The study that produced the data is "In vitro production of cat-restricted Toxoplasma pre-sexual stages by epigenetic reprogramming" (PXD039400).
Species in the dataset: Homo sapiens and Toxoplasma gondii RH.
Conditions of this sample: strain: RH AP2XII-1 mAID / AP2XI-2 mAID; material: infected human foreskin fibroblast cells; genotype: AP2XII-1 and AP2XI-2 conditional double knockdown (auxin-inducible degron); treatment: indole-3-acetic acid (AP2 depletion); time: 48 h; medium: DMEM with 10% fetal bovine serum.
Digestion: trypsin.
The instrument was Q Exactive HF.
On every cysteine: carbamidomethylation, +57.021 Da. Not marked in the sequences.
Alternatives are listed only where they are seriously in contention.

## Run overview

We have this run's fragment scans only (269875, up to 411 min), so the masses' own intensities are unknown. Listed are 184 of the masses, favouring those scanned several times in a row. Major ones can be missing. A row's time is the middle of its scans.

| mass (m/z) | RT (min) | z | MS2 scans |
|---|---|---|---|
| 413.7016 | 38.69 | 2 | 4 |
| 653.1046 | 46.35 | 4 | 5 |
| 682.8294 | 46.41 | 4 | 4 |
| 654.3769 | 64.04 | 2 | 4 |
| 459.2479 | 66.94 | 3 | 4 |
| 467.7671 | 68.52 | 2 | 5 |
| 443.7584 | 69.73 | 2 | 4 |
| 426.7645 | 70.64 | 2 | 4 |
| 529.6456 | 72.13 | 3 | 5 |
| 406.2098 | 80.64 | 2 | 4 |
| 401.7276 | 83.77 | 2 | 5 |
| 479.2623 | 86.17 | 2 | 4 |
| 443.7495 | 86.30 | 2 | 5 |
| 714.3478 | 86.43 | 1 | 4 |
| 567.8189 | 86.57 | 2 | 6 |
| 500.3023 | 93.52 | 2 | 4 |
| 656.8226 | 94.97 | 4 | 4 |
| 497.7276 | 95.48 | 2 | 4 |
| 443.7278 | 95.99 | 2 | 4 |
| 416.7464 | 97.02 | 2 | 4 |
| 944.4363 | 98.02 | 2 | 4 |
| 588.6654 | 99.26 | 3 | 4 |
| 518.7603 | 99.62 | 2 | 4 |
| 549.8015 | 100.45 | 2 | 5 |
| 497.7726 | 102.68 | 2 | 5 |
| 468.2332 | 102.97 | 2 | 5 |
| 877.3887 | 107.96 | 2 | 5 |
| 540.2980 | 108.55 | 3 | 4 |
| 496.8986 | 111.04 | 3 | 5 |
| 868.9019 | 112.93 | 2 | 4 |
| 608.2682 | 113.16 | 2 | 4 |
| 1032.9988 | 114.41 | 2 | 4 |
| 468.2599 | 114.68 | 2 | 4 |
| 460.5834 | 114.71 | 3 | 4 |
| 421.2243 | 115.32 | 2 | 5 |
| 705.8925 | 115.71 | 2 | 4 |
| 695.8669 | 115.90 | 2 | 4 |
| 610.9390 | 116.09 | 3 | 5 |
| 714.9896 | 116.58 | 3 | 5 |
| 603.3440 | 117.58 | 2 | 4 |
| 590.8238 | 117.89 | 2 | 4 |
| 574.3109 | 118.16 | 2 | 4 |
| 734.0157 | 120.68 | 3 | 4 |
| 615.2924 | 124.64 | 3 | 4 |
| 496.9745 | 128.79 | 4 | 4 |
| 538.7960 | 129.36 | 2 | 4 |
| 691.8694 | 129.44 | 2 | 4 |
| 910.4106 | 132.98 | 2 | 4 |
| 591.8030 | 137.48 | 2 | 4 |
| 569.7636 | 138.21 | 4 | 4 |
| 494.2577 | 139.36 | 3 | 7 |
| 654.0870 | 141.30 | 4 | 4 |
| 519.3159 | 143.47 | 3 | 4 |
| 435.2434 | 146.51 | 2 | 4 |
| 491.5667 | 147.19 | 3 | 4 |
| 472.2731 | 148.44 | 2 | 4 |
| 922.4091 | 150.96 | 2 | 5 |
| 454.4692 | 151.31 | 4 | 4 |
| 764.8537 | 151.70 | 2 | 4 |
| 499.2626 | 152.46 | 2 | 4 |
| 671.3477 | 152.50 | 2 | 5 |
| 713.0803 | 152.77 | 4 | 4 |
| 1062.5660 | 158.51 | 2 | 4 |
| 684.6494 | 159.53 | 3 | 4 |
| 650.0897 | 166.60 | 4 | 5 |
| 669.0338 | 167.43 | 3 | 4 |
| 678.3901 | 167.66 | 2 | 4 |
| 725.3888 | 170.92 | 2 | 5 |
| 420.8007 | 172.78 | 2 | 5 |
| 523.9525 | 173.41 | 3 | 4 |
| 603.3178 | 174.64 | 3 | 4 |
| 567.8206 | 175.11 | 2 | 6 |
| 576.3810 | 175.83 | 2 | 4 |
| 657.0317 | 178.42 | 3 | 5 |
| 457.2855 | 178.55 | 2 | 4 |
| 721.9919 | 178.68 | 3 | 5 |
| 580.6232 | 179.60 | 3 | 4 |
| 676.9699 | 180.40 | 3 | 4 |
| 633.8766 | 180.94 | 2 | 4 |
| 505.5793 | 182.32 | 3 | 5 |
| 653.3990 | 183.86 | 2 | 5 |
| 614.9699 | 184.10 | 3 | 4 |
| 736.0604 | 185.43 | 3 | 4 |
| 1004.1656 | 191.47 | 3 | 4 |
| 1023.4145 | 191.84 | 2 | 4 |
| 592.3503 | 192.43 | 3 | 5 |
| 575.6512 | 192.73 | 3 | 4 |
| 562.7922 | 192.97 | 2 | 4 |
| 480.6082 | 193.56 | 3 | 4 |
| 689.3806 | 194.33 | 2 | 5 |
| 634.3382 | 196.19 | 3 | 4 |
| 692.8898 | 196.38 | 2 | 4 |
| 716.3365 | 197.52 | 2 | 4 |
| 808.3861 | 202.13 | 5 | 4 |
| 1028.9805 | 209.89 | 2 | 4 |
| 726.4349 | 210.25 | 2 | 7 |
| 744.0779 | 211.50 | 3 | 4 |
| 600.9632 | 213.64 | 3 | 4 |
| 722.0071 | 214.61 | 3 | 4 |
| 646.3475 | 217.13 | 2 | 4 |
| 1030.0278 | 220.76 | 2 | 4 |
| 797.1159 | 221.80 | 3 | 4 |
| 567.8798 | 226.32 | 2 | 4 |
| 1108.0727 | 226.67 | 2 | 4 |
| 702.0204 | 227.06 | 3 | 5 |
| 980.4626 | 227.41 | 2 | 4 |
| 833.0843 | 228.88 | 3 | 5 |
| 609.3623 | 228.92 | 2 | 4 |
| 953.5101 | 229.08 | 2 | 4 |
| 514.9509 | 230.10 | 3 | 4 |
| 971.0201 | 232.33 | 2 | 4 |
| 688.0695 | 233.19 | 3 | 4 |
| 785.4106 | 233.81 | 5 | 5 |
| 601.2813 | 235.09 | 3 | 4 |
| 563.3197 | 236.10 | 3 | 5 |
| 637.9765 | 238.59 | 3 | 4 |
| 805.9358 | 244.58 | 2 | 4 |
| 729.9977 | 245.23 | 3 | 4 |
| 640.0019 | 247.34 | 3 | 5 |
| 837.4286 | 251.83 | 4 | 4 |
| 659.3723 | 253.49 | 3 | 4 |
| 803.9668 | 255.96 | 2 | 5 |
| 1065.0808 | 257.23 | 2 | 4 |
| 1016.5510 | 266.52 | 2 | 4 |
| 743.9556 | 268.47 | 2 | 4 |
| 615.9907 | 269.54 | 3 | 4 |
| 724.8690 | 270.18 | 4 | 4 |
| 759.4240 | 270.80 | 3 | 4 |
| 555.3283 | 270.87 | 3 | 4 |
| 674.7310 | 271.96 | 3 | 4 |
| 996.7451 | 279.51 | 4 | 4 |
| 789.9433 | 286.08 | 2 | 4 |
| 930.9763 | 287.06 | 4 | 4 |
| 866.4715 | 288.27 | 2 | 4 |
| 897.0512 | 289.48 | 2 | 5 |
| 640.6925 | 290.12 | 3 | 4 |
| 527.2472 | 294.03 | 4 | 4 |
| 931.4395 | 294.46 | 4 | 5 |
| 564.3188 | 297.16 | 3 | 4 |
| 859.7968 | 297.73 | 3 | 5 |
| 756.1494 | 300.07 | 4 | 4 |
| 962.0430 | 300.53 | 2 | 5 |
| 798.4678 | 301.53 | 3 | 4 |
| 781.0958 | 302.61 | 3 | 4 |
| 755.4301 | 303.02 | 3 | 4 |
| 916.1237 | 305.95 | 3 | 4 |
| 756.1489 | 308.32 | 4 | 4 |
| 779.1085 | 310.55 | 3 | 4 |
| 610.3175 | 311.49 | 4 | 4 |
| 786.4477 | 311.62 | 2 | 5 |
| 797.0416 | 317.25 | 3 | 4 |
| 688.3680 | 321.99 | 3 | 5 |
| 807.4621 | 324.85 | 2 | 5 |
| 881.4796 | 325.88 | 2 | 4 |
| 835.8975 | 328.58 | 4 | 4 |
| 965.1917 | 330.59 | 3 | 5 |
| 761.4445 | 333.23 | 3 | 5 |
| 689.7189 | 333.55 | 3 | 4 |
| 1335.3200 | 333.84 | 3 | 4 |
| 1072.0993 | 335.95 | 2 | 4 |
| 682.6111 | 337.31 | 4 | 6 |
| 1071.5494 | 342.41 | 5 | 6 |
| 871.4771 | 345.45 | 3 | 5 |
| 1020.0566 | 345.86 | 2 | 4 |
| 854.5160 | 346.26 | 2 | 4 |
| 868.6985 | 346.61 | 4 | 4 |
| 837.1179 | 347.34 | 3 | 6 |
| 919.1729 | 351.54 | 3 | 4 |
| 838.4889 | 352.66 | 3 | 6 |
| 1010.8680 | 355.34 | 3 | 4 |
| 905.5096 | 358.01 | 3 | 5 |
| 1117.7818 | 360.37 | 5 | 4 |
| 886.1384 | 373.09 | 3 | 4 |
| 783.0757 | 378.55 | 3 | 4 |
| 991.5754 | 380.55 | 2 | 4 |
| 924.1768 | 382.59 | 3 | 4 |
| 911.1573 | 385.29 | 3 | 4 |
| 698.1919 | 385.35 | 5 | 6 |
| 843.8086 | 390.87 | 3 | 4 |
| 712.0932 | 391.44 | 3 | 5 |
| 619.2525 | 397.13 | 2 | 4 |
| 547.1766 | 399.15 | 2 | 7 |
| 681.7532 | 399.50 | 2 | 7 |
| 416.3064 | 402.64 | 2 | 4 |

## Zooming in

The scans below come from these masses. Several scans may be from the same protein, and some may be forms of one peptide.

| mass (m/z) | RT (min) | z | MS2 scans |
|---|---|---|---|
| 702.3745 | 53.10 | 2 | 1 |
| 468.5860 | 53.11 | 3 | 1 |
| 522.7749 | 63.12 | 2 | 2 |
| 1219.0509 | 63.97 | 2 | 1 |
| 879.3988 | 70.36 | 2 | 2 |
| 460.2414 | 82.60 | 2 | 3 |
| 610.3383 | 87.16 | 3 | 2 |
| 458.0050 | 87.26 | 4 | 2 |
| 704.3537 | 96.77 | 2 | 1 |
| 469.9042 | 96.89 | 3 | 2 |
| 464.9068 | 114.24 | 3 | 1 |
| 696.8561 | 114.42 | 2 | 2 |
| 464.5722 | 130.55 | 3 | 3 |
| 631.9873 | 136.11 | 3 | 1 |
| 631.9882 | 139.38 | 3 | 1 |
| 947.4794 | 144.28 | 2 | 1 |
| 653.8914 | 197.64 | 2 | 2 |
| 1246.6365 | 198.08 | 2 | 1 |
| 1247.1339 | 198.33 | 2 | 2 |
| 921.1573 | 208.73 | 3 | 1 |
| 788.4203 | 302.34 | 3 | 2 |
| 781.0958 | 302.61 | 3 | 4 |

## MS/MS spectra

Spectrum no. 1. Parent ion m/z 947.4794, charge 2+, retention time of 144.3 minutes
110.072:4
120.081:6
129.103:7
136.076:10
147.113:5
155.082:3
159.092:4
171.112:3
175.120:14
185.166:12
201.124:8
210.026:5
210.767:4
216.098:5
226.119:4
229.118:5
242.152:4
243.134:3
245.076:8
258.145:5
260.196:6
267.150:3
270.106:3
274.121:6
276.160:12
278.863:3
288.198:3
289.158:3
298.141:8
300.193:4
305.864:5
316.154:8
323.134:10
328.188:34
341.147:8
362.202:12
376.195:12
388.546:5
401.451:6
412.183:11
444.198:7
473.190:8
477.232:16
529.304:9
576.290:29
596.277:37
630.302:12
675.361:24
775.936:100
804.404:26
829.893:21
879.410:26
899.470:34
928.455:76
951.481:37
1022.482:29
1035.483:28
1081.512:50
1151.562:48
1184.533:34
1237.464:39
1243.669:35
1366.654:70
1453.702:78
Fragment matches:
147.11 y1
362.20 y3
477.23 y4
576.29 y5
675.36 y6
804.40 y7
951.48 y8
1151.56 y10
1366.65 y12
1453.70 y13
328.19 b3
129.10 y1-18
258.15 y2-17
185.17 a2
300.19 a3
298.14 DLS-18 internal
316.15 DLS internal
120.08 imm(F)
Best candidate: LVDLSSQAEFEVVDSQK [0.99]
Protein: Alanine--tRNA ligase (TGVEG_219540, V4Z4M5, Toxoplasma gondii)

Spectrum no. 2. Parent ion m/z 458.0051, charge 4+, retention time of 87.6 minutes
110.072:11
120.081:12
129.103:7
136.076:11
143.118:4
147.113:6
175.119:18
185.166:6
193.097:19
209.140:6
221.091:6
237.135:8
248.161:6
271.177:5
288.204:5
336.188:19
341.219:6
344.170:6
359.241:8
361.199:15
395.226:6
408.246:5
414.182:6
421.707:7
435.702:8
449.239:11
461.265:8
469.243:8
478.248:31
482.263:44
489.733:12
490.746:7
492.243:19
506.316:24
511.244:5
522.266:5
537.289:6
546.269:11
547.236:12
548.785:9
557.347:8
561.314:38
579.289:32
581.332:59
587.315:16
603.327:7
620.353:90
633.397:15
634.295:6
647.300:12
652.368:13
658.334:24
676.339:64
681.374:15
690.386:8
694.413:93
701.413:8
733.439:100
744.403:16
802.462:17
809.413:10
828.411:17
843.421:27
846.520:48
Fragment matches:
175.12 y1
288.20 y2
359.24 y3
506.32 y4
620.35 y5
733.44 y6
846.52 y7
690.39 y12^2
587.32 b5
492.24 b9^2
548.79 b10^2
271.18 y2-17
603.33 y5-17
681.37 y12-18^2
828.41 b8-18
341.22 LLN internal
110.07 imm(H)
120.08 imm(F)
Best candidate: LAQHHTGTHLLNFALR [0.99]
Protein: Alanine--tRNA ligase (TGVEG_219540, V4Z4M5, Toxoplasma gondii)

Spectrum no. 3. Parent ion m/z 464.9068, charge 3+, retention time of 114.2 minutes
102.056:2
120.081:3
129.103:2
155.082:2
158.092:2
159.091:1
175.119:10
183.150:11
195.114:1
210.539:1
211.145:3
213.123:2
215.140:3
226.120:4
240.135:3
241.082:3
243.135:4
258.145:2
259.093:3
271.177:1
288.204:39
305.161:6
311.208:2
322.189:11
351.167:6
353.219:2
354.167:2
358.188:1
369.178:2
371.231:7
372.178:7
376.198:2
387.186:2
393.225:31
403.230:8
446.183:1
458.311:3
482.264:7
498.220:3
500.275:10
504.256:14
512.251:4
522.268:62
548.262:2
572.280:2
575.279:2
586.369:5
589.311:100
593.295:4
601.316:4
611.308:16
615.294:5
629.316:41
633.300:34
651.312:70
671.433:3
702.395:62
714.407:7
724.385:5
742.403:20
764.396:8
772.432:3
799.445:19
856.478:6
Fragment matches:
175.12 y1
322.19 y2
393.23 y3
522.27 y4
651.31 y5
764.40 y6
258.15 b2
371.23 b3
500.28 b4
629.32 b5
742.40 b6
158.09 y1-17
305.16 y2-17
376.20 y3-17
504.26 y4-18
633.30 y5-18
240.14 b2-18
353.22 b3-18
482.26 b4-18
611.31 b5-18
724.39 b6-18
714.41 a6
215.14 EL-28 internal
241.08 EE-18 internal
243.14 EL internal
259.09 EE internal
354.17 ELE-18 internal
372.18 ELE internal
102.06 imm(E)
120.08 imm(F)
Best candidate: KELEELEEAFR [0.99]
Protein: Alanine--tRNA ligase (TGVEG_219540, V4Z4M5, Toxoplasma gondii)
Apparently also in the isolation window: AGPIWDLR, 2+, precursor 464.26. Ions: b3 226.12, y2 288.20, y3 403.23, y4 589.31, y5 702.40, y6 799.45

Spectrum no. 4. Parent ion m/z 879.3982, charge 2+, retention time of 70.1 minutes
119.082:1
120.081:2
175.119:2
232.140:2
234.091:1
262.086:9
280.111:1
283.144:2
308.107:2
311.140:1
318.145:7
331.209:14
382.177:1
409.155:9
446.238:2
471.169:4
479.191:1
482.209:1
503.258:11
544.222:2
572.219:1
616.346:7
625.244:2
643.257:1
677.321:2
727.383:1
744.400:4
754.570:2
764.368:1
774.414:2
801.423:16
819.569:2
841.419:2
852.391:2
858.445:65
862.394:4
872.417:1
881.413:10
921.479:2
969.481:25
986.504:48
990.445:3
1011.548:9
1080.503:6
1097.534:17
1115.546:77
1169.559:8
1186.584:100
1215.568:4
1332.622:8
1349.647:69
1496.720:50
Fragment matches:
175.12 y1
232.14 y2
331.21 y3
446.24 y4
503.26 y5
616.35 y6
744.40 y7
801.42 y8
858.45 y9
986.50 y10
1115.55 y11
1186.58 y12
1349.65 y13
1496.72 y14
262.09 b2
409.16 b3
572.22 b4
643.26 b5
841.42 y9-17
969.48 y10-17
1097.53 y11-18
1169.56 y12-17
1332.62 y13-17
625.24 b5-18
234.09 a2
544.22 a4
280.11 CF-28 internal
283.14 FY-28 internal
308.11 CF internal
311.14 FY internal
382.18 FYA internal
471.17 CFY internal
120.08 imm(F)
Best candidate: TCFYAEQGGQIGDVGR [0.99]
Protein: Alanine--tRNA ligase (TGVEG_219540, V4Z4M5, Toxoplasma gondii)

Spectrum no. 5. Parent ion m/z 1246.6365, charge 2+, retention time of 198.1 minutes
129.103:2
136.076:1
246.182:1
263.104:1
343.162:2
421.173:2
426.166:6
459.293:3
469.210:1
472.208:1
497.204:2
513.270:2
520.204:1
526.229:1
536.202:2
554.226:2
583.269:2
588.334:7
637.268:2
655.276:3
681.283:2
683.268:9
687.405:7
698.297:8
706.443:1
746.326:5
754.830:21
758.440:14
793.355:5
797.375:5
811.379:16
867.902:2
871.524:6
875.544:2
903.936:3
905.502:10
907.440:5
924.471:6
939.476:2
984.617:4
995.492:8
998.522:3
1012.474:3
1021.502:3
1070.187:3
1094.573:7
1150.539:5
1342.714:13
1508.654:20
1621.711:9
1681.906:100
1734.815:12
Fragment matches:
246.18 y2
459.29 y4
588.33 y5
687.41 y6
758.44 y7
871.52 y8
984.62 y9
1342.71 y12
1681.91 y15
905.50 y16^2
998.52 y18^2
263.10 b2
426.17 b3
497.20 b4
554.23 b5
683.27 b6
1021.50 b9
1150.54 b10
1508.65 b13
754.83 b13^2
811.38 b14^2
1734.82 b15
129.10 y1-18
793.36 b7-18
746.33 b13-17^2
469.21 a4
526.23 a5
655.28 a6
343.16 VEN internal
421.17 YAGE internal
583.27 PLENE internal
698.30 PLENED internal
136.08 imm(Y)
Best candidate: FDYAGEKPLENEDIIAVENVVK [0.99]
Protein: Alanine--tRNA ligase (TGVEG_219540, V4Z4M5, Toxoplasma gondii)

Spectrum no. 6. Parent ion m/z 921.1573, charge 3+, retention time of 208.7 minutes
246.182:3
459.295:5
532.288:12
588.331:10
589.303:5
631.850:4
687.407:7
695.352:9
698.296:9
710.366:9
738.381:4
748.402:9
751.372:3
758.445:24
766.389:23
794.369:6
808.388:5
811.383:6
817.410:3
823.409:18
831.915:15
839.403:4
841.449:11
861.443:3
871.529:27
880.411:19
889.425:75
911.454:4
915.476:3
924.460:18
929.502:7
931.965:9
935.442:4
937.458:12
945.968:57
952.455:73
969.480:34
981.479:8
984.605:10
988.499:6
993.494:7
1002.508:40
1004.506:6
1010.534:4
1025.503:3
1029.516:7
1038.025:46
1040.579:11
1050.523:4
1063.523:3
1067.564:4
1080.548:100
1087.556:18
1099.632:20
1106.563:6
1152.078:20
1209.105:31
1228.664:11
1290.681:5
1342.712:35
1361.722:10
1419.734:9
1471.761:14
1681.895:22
Against scan 5, this peptide measures about 269.19 Da heavier. The peaks in common include that scan's y4, y5, y6, y7, y8, y9, y12 and y15. Moved by the same mass: scan 5's b2 to 532.29 (b4 here), b3 to 695.35 (b5 here), b4 to 766.39 (b6 here), b5 to 823.41 (b7 here), b6 to 952.46 (b8 here).
Fragment matches:
246.18 y2
459.30 y4
588.33 y5
687.41 y6
758.45 y7
871.53 y8
984.61 y9
1099.63 y10
1228.66 y11
1342.71 y12
1471.76 y13
1681.90 y15
841.45 y15^2
532.29 b4
695.35 b5
766.39 b6
823.41 b7
952.46 b8
1080.55 b9
589.30 b10^2
1290.68 b11
1419.73 b12
710.37 b12^2
831.92 b14^2
889.43 b15^2
945.97 b16^2
1002.51 b17^2
1038.03 b18^2
1087.56 b19^2
1152.08 b20^2
1209.11 b21^2
1106.56 y20-18^2
935.44 b8-17
1063.52 b9-17
880.41 b15-18^2
937.46 b16-17^2
993.49 b17-18^2
1029.52 b18-17^2
924.46 a8
915.48 p-17^3
698.30 PLENED internal
Best candidate: LRFDYAGEKPLENEDIIAVENVVK [0.99]
Protein: Alanine--tRNA ligase (TGVEG_219540, V4Z4M5, Toxoplasma gondii)

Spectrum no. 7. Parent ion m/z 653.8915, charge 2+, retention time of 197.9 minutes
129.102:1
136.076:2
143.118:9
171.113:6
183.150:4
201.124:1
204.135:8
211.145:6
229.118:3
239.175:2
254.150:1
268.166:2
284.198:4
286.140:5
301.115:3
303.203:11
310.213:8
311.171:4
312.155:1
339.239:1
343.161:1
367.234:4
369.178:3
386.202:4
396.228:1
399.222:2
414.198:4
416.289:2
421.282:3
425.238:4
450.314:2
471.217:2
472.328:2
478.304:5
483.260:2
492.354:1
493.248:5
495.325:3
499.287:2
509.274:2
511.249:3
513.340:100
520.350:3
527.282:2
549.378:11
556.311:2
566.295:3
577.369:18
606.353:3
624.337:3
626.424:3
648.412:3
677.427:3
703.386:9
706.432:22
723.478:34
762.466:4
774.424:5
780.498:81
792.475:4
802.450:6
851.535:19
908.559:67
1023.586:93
Fragment matches:
204.14 y2
303.20 y3
416.29 y4
513.34 y5
626.42 y6
723.48 y7
780.50 y8
851.54 y9
908.56 y10
1023.59 y11
171.11 b2
284.20 b3
399.22 b4
527.28 b6
129.10 y1-18
509.27 b6-18
566.30 b7-18
143.12 a2
499.29 a6
183.15 PL-28 internal
201.12 LD-28 internal
211.15 PL internal
229.12 LD internal
268.17 GPL internal
286.14 LDG internal
301.12 DGAG internal
310.21 PLV internal
367.23 PLVG internal
421.28 PLPL internal
520.35 PLPLV internal
577.37 PLPLVG internal
Best candidate: GLLDGAGPLPLVGK [0.99]
Protein: Alanine--tRNA ligase (TGVEG_219540, V4Z4M5, Toxoplasma gondii)

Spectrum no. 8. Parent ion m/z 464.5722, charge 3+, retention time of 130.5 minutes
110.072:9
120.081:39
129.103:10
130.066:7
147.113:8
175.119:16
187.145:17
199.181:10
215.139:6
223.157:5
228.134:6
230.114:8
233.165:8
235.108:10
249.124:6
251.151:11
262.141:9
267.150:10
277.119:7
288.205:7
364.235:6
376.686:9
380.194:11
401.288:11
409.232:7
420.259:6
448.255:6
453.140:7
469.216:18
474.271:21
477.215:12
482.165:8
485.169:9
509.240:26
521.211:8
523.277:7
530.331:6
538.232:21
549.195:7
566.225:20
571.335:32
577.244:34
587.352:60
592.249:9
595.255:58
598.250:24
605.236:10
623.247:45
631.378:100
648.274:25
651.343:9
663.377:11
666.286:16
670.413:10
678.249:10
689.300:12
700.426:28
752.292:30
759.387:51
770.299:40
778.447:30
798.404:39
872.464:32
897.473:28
Fragment matches:
147.11 y1
509.24 y5
759.39 y7
380.19 y7^2
872.46 y8
129.10 y1-18
376.69 b7-18^2
110.07 imm(H)
120.08 imm(F)
Best candidate: SGDFILHIGSMSK [0.90]
Protein: Alanine--tRNA ligase (TGVEG_219540, V4Z4M5, Toxoplasma gondii)

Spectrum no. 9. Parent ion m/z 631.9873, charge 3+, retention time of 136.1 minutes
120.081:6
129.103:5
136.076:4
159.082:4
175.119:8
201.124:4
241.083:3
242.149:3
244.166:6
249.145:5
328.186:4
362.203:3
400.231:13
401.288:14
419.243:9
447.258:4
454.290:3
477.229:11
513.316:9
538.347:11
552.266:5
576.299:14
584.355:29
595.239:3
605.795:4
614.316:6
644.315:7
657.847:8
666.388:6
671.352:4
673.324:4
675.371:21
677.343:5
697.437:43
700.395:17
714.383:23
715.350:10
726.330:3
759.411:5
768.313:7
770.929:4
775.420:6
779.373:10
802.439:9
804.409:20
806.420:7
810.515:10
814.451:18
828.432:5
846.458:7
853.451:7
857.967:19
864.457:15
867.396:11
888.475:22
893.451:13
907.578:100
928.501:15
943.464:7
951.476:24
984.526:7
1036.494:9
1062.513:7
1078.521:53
The same neutral mass as scan 1, at another charge, but 8 min earlier. The peaks in common include that scan's b3, y3, y4, y5, y6, y7 and y8.
Fragment matches:
362.20 y3
477.23 y4
576.30 y5
675.37 y6
804.41 y7
951.48 y8
328.19 b3
943.46 b9
129.10 y1-18
1062.51 y9-18
120.08 imm(F)
Best candidate: LVDLSSQAEFEVVDSQK [0.90]
Protein: Alanine--tRNA ligase (TGVEG_219540, V4Z4M5, Toxoplasma gondii)
Apparently also in the isolation window: DAGNPLLALPGAR, 2+, precursor 632.86. Ions: y1 175.12, y4 400.23, y5 513.32, y7 697.44, y8 810.52

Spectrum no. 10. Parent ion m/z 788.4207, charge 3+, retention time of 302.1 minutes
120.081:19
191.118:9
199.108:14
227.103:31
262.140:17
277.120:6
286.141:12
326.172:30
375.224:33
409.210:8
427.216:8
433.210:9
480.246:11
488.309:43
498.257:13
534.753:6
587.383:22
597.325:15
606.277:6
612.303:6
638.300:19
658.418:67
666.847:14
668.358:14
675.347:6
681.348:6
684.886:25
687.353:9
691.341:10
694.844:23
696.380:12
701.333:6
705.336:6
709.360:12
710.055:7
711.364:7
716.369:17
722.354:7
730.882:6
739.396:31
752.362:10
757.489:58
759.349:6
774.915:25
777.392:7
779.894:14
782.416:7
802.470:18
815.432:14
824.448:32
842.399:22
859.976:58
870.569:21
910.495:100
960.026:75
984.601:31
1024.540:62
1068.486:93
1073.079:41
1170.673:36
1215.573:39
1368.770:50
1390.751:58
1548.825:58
Fragment matches: nothing assigned
Best candidate: no peptide assigned

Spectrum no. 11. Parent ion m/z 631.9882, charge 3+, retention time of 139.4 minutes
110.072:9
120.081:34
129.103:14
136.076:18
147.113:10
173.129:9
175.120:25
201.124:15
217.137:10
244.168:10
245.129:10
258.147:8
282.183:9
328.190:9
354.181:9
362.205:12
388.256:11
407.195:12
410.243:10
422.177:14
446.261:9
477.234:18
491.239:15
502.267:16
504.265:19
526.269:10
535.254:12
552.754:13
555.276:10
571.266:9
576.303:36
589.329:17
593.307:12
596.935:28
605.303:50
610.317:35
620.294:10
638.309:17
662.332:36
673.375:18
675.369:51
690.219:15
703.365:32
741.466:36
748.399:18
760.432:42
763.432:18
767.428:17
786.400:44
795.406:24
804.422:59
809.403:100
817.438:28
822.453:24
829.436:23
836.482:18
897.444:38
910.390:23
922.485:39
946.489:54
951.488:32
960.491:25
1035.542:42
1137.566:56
The same neutral mass as scan 1, at another charge, but 5 min earlier. The peaks in common include scan 1's b3, y1, y3, y4, y5, y6, y7 and y8.
Fragment matches:
147.11 y1
362.21 y3
477.23 y4
576.30 y5
675.37 y6
804.42 y7
951.49 y8
328.19 b3
129.10 y1-18
258.15 y2-17
786.40 y7-18
120.08 imm(F)
Best candidate: LVDLSSQAEFEVVDSQK [0.99]
Protein: Alanine--tRNA ligase (TGVEG_219540, V4Z4M5, Toxoplasma gondii)

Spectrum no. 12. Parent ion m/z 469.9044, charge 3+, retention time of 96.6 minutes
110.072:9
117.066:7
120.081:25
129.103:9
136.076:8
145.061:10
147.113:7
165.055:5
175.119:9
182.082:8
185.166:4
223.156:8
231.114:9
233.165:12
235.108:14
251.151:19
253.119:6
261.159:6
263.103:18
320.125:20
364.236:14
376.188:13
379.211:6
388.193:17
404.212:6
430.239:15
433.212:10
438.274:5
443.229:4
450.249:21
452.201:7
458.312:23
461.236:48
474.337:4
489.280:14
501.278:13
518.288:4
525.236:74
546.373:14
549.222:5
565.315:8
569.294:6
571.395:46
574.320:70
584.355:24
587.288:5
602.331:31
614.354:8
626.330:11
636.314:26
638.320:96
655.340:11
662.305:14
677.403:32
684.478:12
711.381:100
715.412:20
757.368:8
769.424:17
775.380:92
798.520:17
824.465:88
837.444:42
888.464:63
Relative to scan 8, the neutral mass is about 16.00 Da heavier. Shared peaks include that scan's y1. Moved by the same mass, divided by the ion's charge: that scan's y5 to 525.24, y7 to 775.38, y7^2 to 388.19, y8 to 888.46.
Fragment matches:
147.11 y1
525.24 y5
638.32 y6
775.38 y7
388.19 y7^2
888.46 y8
501.28 y9^2
145.06 b2
129.10 y1-18
404.21 y4-64
461.24 y5-64
574.32 y6-64
711.38 y7-64
757.37 y7-18
824.47 y8-64
117.07 a2
320.13 GDF internal
364.24 ILH internal
376.19 DFI internal
433.21 GDFI internal
110.07 imm(H)
120.08 imm(F)
Best candidate: SGDFILHIGSM(ox)SK [0.99]
Protein: Alanine--tRNA ligase (TGVEG_219540, V4Z4M5, Toxoplasma gondii)

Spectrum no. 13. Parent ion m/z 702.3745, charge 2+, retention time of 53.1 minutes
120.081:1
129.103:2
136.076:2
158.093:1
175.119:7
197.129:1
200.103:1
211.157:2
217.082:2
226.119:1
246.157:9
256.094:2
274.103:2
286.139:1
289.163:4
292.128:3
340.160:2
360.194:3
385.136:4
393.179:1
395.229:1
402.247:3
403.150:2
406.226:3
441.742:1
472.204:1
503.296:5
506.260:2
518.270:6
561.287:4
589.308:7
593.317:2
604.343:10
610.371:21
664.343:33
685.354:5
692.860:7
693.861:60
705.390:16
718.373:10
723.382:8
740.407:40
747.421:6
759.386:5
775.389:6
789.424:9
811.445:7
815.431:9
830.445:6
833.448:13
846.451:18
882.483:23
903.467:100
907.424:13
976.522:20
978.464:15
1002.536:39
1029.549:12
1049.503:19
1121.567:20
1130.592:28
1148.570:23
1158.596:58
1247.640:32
Fragment matches:
175.12 y1
246.16 y2
664.34 y6
907.42 y9
978.46 y10
1049.50 y11
1148.57 y12
1247.64 y13
740.41 b8
811.45 b9
406.23 b9^2
882.48 b10
441.74 b10^2
1029.55 b11
1158.60 b12
158.09 y1-17
723.38 b8-17
1130.59 a12
693.86 p-17^2
200.10 AAG internal
120.08 imm(F)
Best candidate: RVVAAAGDAAFEAR [0.99]
Protein: Alanine--tRNA ligase (TGVEG_219540, V4Z4M5, Toxoplasma gondii)

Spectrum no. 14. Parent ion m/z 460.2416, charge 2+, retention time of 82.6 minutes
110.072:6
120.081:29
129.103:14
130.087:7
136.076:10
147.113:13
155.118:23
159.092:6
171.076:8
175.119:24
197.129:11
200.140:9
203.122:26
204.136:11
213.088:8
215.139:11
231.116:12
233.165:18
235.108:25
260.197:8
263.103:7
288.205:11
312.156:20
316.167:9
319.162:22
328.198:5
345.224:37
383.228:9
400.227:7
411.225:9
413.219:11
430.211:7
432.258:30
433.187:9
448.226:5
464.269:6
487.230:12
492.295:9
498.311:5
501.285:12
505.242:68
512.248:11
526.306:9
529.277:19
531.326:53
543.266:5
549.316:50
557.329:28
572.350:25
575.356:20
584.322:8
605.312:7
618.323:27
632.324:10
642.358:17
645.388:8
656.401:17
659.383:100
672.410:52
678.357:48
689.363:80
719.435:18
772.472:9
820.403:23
Fragment matches:
147.11 y1
204.14 y2
319.16 y3
505.24 y4
618.32 y5
689.36 y6
820.40 y7
231.12 b2
129.10 y1-18
130.09 y1-17
487.23 y4-18
203.12 a2
316.17 MAI internal
159.09 imm(W)
Best candidate: VMAIWDGK [0.99]
Protein: Alanine--tRNA ligase (TGVEG_219540, V4Z4M5, Toxoplasma gondii)
Apparently also in the isolation window: FLQVSGLR, 2+, precursor 460.27. Ions: y1 175.12, y2 288.21, y3 345.22, y4 432.26, y5 531.33, y6 659.38, y7 772.47

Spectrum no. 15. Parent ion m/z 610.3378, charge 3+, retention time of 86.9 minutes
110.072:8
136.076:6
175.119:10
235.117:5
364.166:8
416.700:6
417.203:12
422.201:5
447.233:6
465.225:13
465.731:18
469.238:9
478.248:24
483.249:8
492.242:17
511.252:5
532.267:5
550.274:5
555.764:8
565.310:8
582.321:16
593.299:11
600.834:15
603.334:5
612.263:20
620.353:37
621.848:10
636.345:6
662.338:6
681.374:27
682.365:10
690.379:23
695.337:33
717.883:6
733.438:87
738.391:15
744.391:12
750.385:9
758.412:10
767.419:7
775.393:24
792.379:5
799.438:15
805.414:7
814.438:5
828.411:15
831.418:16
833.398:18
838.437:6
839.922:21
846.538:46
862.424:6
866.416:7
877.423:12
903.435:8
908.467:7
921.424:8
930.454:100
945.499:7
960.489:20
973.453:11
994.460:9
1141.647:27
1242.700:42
Same neutral mass as scan 2, in a different charge state. The peaks in common include scan 2's b9^2, y1, y5, y6 and y12^2.
Fragment matches:
175.12 y1
620.35 y5
733.44 y6
1141.65 y10
1242.70 y11
621.85 y11^2
690.38 y12^2
492.24 b9^2
662.34 b12^2
603.33 y5-17
681.37 y12-18^2
750.39 y13-17^2
814.44 y14-17^2
828.41 b8-18
110.07 imm(H)
Best candidate: LAQHHTGTHLLNFALR [0.99]
Protein: Alanine--tRNA ligase (TGVEG_219540, V4Z4M5, Toxoplasma gondii)

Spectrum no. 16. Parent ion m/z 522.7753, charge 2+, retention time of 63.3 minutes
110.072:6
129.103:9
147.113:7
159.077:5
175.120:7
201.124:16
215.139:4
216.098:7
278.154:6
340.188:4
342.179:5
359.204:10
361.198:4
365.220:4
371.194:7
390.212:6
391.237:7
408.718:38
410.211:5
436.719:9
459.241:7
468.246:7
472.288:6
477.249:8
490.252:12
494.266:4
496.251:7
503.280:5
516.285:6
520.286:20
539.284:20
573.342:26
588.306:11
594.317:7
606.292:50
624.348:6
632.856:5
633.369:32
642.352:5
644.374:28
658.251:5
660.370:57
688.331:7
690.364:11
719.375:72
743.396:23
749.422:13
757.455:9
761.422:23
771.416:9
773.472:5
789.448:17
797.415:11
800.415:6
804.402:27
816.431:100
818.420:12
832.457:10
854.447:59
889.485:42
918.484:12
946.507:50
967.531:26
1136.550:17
Fragment matches:
147.11 y1
278.15 y2
477.25 y4
606.29 y5
719.38 y6
816.43 y7
408.72 y7^2
129.10 y1-18
459.24 y4-18
201.12 a2
340.19 PLE internal
371.19 LEQ internal
468.25 PLEQ internal
539.28 PLEQA internal
Best candidate: EVPLEQAMK [0.99]
Protein: Alanine--tRNA ligase (TGVEG_219540, V4Z4M5, Toxoplasma gondii)

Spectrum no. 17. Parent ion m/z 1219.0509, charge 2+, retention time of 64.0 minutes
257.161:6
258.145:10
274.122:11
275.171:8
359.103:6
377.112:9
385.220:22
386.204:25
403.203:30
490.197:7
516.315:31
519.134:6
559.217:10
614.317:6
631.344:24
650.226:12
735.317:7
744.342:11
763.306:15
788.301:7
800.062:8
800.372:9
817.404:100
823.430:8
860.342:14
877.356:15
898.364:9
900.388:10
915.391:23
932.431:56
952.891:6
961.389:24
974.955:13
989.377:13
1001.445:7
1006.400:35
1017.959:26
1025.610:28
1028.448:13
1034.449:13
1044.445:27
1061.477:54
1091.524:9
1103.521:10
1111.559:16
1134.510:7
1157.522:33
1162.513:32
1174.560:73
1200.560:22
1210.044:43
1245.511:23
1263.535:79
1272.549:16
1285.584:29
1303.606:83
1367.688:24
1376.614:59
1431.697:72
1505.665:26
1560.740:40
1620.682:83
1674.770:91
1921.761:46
Fragment matches:
275.17 y2
516.32 y4
631.34 y5
817.40 y7
932.43 y8
1061.48 y9
1174.56 y10
1303.61 y11
1431.70 y12
1560.74 y13
1674.77 y14
1017.96 y17^2
1162.51 y19^2
274.12 b2
490.20 b4
650.23 b5
763.31 b6
877.36 b7
1006.40 b8
1134.51 b9
1263.54 b10
1376.61 b11
1505.67 b12
1620.68 b13
1921.76 b16
961.39 b16^2
257.16 y2-18
258.15 y2-17
385.22 y3-18
386.20 y3-17
614.32 y5-17
800.37 y7-17
915.39 y8-17
1044.45 y9-17
1157.52 y10-17
1285.58 y11-18
860.34 b7-17
989.38 b8-17
1245.51 b10-18
744.34 b12-18^2
952.89 b16-17^2
735.32 a6
1210.04 p-18^2
359.10 CES-18 internal
377.11 CES internal
Best candidate: ICESCLNEKELEDGEDIQQK [0.99]
Protein: Alanine--tRNA ligase (TGVEG_219540, V4Z4M5, Toxoplasma gondii)

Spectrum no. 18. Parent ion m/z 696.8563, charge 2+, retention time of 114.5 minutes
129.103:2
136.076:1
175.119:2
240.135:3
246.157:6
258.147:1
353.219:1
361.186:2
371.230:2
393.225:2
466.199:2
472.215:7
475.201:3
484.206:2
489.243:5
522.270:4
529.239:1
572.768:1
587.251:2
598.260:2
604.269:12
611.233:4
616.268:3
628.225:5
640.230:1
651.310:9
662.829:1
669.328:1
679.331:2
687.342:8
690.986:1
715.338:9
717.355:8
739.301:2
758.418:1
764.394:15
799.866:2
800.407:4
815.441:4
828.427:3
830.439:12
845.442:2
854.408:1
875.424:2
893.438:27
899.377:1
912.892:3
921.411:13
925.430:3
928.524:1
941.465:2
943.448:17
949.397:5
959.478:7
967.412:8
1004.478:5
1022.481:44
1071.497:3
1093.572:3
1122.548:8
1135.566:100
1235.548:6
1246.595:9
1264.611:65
The same neutral mass as scan 3, at another charge and at about the same time. Shared peaks include that scan's b2, b3, y1, y3, y4, y5 and y6.
Fragment matches:
175.12 y1
393.23 y3
522.27 y4
651.31 y5
764.39 y6
893.44 y7
1022.48 y8
1135.57 y9
1264.61 y10
258.15 b2
371.23 b3
875.42 y7-18
1004.48 y8-18
1246.60 y10-18
240.14 b2-18
353.22 b3-18
854.41 b7-17
Best candidate: KELEELEEAFR [0.99]
Protein: Alanine--tRNA ligase (TGVEG_219540, V4Z4M5, Toxoplasma gondii)

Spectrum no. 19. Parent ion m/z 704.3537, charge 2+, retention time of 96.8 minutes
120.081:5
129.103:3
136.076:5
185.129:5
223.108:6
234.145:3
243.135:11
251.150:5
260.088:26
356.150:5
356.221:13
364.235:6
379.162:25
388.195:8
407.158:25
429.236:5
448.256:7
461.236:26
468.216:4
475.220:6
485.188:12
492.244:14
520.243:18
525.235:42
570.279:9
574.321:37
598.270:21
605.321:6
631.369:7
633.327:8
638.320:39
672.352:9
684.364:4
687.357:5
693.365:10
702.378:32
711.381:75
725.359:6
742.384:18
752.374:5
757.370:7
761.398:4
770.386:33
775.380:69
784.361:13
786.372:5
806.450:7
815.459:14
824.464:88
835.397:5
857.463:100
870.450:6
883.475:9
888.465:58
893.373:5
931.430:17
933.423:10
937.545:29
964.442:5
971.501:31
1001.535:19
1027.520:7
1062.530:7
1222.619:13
The same neutral mass as scan 12, in a different charge state and at about the same time. Shared peaks include scan 12's y5, y6, y7, y7^2 and y8.
Fragment matches:
234.15 y2
468.22 y4
525.24 y5
638.32 y6
775.38 y7
388.20 y7^2
888.47 y8
260.09 b3
407.16 b4
520.24 b5
633.33 b6
770.39 b7
883.48 b8
1027.52 b10
129.10 y1-18
461.24 y5-64
574.32 y6-64
711.38 y7-64
757.37 y7-18
824.46 y8-64
870.45 y8-18
937.55 y9-64
752.37 b7-18
379.16 a4
492.24 a5
672.35 p-64^2
364.24 ILH internal
120.08 imm(F)
Best candidate: SGDFILHIGSM(ox)SK [0.99]
Protein: Alanine--tRNA ligase (TGVEG_219540, V4Z4M5, Toxoplasma gondii)

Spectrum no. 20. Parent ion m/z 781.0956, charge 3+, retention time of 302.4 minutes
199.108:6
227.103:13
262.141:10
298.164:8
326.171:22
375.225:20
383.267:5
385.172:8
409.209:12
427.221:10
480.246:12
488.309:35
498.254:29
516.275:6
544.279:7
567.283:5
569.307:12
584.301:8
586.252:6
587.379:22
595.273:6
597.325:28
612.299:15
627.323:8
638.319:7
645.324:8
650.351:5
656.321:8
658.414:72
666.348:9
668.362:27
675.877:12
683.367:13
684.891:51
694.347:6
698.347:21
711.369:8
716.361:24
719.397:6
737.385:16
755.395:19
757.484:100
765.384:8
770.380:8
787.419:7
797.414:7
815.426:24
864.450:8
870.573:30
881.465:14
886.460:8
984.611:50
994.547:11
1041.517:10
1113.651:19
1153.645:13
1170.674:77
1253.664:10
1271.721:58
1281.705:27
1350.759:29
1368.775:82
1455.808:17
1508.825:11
Fragment matches:
262.14 y2
375.23 y3
488.31 y4
587.38 y5
658.41 y6
757.48 y7
870.57 y8
984.61 y9
1113.65 y10
1170.67 y11
1271.72 y12
1368.78 y13
684.89 y13^2
1455.81 y14
544.28 b5
645.32 b6
716.36 b7
815.43 b8
886.46 b9
1153.65 y11-17
1350.76 y13-18
719.40 y14-18^2
1508.83 y15-18
698.35 b7-18
797.41 b8-18
199.11 PT internal
227.10 PE internal
326.17 PEV internal
383.27 LVAV internal
385.17 PTGE internal
427.22 PEVT internal
498.25 PEVTA internal
597.33 PEVTAV internal
612.30 PTGENL internal
Best candidate: FAPEVTAVASPTGENLVAVILDK [0.99]
Protein: Alanine--tRNA ligase (TGVEG_219540, V4Z4M5, Toxoplasma gondii)

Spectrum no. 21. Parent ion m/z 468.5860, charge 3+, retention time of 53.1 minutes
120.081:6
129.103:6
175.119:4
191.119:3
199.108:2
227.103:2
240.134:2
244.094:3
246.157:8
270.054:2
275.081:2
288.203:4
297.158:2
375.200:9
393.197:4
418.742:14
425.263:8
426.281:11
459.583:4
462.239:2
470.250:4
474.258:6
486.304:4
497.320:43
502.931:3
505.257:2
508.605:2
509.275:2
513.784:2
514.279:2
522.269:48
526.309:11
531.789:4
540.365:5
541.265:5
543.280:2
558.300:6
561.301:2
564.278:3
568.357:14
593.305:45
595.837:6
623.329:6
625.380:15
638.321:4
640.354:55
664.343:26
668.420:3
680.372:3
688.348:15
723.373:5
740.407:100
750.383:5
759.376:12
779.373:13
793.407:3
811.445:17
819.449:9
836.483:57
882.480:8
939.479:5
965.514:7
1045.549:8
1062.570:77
Same neutral mass as scan 13, in a different charge state and at about the same time. The peaks in common include that scan's b8, b9, b10, y1, y2 and y6.
Fragment matches:
175.12 y1
246.16 y2
375.20 y3
522.27 y4
593.31 y5
297.16 y5^2
664.34 y6
779.37 y7
426.28 b4
497.32 b5
568.36 b6
625.38 b7
740.41 b8
811.45 b9
882.48 b10
540.37 a6
244.09 AGD internal
120.08 imm(F)
Best candidate: RVVAAAGDAAFEAR [0.99]
Protein: Alanine--tRNA ligase (TGVEG_219540, V4Z4M5, Toxoplasma gondii)

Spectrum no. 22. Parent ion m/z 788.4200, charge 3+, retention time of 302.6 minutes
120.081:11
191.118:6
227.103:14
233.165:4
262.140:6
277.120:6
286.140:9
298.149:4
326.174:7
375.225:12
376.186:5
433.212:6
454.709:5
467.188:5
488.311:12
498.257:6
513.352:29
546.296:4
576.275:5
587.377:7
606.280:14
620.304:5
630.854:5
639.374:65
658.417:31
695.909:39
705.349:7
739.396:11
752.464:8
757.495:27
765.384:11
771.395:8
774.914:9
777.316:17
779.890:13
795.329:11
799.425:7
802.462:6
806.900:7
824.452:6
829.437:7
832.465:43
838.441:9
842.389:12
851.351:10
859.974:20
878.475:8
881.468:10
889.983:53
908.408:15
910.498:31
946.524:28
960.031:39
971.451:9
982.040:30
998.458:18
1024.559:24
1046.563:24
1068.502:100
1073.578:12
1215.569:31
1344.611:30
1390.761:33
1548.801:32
Compared with scan 20, the neutral mass is about 21.97 Da heavier. Shared peaks include that scan's y2, y3, y4, y5, y6 and y7. Shifted by that mass: scan 20's y13 to 1390.76.
Fragment matches:
262.14 y2
375.23 y3
488.31 y4
587.38 y5
658.42 y6
757.50 y7
1390.76 y13
739.40 y14^2
774.91 y15^2
824.45 y16^2
859.97 y17^2
910.50 y18^2
960.03 y19^2
1024.56 y20^2
191.12 a2
286.14 SPT internal
326.17 PEV internal
498.26 PEVTA internal
120.08 imm(F)
Best candidate: FAPEVTAVASPTGENLVAVILDK with a sodium ion in place of a proton (+21.982 Da); the site is not settled [0.90]
Protein: Alanine--tRNA ligase (TGVEG_219540, V4Z4M5, Toxoplasma gondii)

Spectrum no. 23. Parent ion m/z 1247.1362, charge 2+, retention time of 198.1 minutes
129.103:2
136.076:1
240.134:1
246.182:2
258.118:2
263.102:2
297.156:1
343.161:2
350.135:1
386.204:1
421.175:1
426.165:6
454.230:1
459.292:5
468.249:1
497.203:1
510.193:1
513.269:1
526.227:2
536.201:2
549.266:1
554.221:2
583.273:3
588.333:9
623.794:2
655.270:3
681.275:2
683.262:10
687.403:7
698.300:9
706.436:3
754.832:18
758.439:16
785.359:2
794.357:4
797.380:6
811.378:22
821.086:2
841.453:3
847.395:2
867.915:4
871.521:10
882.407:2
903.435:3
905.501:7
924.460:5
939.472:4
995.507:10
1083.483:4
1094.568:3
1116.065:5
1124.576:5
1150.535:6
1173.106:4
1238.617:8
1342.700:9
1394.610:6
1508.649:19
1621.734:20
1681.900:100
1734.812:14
Fragment matches:
246.18 y2
459.29 y4
588.33 y5
687.40 y6
758.44 y7
871.52 y8
1681.90 y15
841.45 y15^2
905.50 y16^2
1173.11 y21^2
263.10 b2
426.17 b3
497.20 b4
554.22 b5
683.26 b6
1150.54 b10
1508.65 b13
754.83 b13^2
1621.73 b14
1734.81 b15
867.92 b15^2
903.44 b16^2
129.10 y1-18
623.79 b11-18^2
526.23 a5
655.27 a6
343.16 VEN internal
350.14 DYA internal
386.20 AGEK internal
421.18 YAGE internal
454.23 PLEN internal
583.27 PLENE internal
698.30 PLENED internal
136.08 imm(Y)
Best candidate: FDYAGEKPLENEDIIAVENVVK via the M+1 peak [0.99]
Protein: Alanine--tRNA ligase (TGVEG_219540, V4Z4M5, Toxoplasma gondii)

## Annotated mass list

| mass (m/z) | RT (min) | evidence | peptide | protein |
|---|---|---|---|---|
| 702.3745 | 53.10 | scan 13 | RVVAAAGDAAFEAR | Alanine--tRNA ligase (V4Z4M5) |
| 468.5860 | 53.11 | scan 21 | RVVAAAGDAAFEAR | Alanine--tRNA ligase (V4Z4M5) |
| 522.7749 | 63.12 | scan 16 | EVPLEQAMK | Alanine--tRNA ligase (V4Z4M5) |
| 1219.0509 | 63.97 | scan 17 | ICESCLNEKELEDGEDIQQK | Alanine--tRNA ligase (V4Z4M5) |
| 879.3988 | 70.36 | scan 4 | TCFYAEQGGQIGDVGR | Alanine--tRNA ligase (V4Z4M5) |
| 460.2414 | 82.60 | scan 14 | VMAIWDGK | Alanine--tRNA ligase (V4Z4M5) |
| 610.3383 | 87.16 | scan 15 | LAQHHTGTHLLNFALR | Alanine--tRNA ligase (V4Z4M5) |
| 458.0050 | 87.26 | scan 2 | LAQHHTGTHLLNFALR | Alanine--tRNA ligase (V4Z4M5) |
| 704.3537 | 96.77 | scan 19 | SGDFILHIGSM(ox)SK | Alanine--tRNA ligase (V4Z4M5) |
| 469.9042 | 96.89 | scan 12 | SGDFILHIGSM(ox)SK | Alanine--tRNA ligase (V4Z4M5) |
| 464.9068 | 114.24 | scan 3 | KELEELEEAFR | Alanine--tRNA ligase (V4Z4M5) |
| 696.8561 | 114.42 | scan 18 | KELEELEEAFR | Alanine--tRNA ligase (V4Z4M5) |
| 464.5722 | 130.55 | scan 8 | SGDFILHIGSMSK | Alanine--tRNA ligase (V4Z4M5) |
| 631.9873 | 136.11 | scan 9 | LVDLSSQAEFEVVDSQK | Alanine--tRNA ligase (V4Z4M5) |
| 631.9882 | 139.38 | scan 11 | LVDLSSQAEFEVVDSQK | Alanine--tRNA ligase (V4Z4M5) |
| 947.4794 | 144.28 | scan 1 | LVDLSSQAEFEVVDSQK | Alanine--tRNA ligase (V4Z4M5) |
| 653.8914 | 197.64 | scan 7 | GLLDGAGPLPLVGK | Alanine--tRNA ligase (V4Z4M5) |
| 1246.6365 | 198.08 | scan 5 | FDYAGEKPLENEDIIAVENVVK | Alanine--tRNA ligase (V4Z4M5) |
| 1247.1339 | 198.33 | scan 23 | FDYAGEKPLENEDIIAVENVVK via the M+1 peak | Alanine--tRNA ligase (V4Z4M5) |
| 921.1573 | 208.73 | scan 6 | LRFDYAGEKPLENEDIIAVENVVK | Alanine--tRNA ligase (V4Z4M5) |
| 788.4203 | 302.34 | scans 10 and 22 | FAPEVTAVASPTGENLVAVILDK with a sodium ion in place of a proton (+21.982 Da) (unlocalised) | Alanine--tRNA ligase (V4Z4M5) |
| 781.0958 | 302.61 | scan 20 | FAPEVTAVASPTGENLVAVILDK | Alanine--tRNA ligase (V4Z4M5) |

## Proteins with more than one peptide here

- Scans 1, 2, 3, 4, 5, 6, 7, 8, 9, 11, 12, 13, 14, 15, 16, 17, 18, 19, 20, 21, 22 and 23: 13 peptides of Alanine--tRNA ligase (TGVEG_219540, V4Z4M5, Toxoplasma gondii). These scans cover residues 781-788, 790-858, 879-894, 922-941, 950-973, 986-994, 1069-1093 and 1114-1127 of its 1280 residues.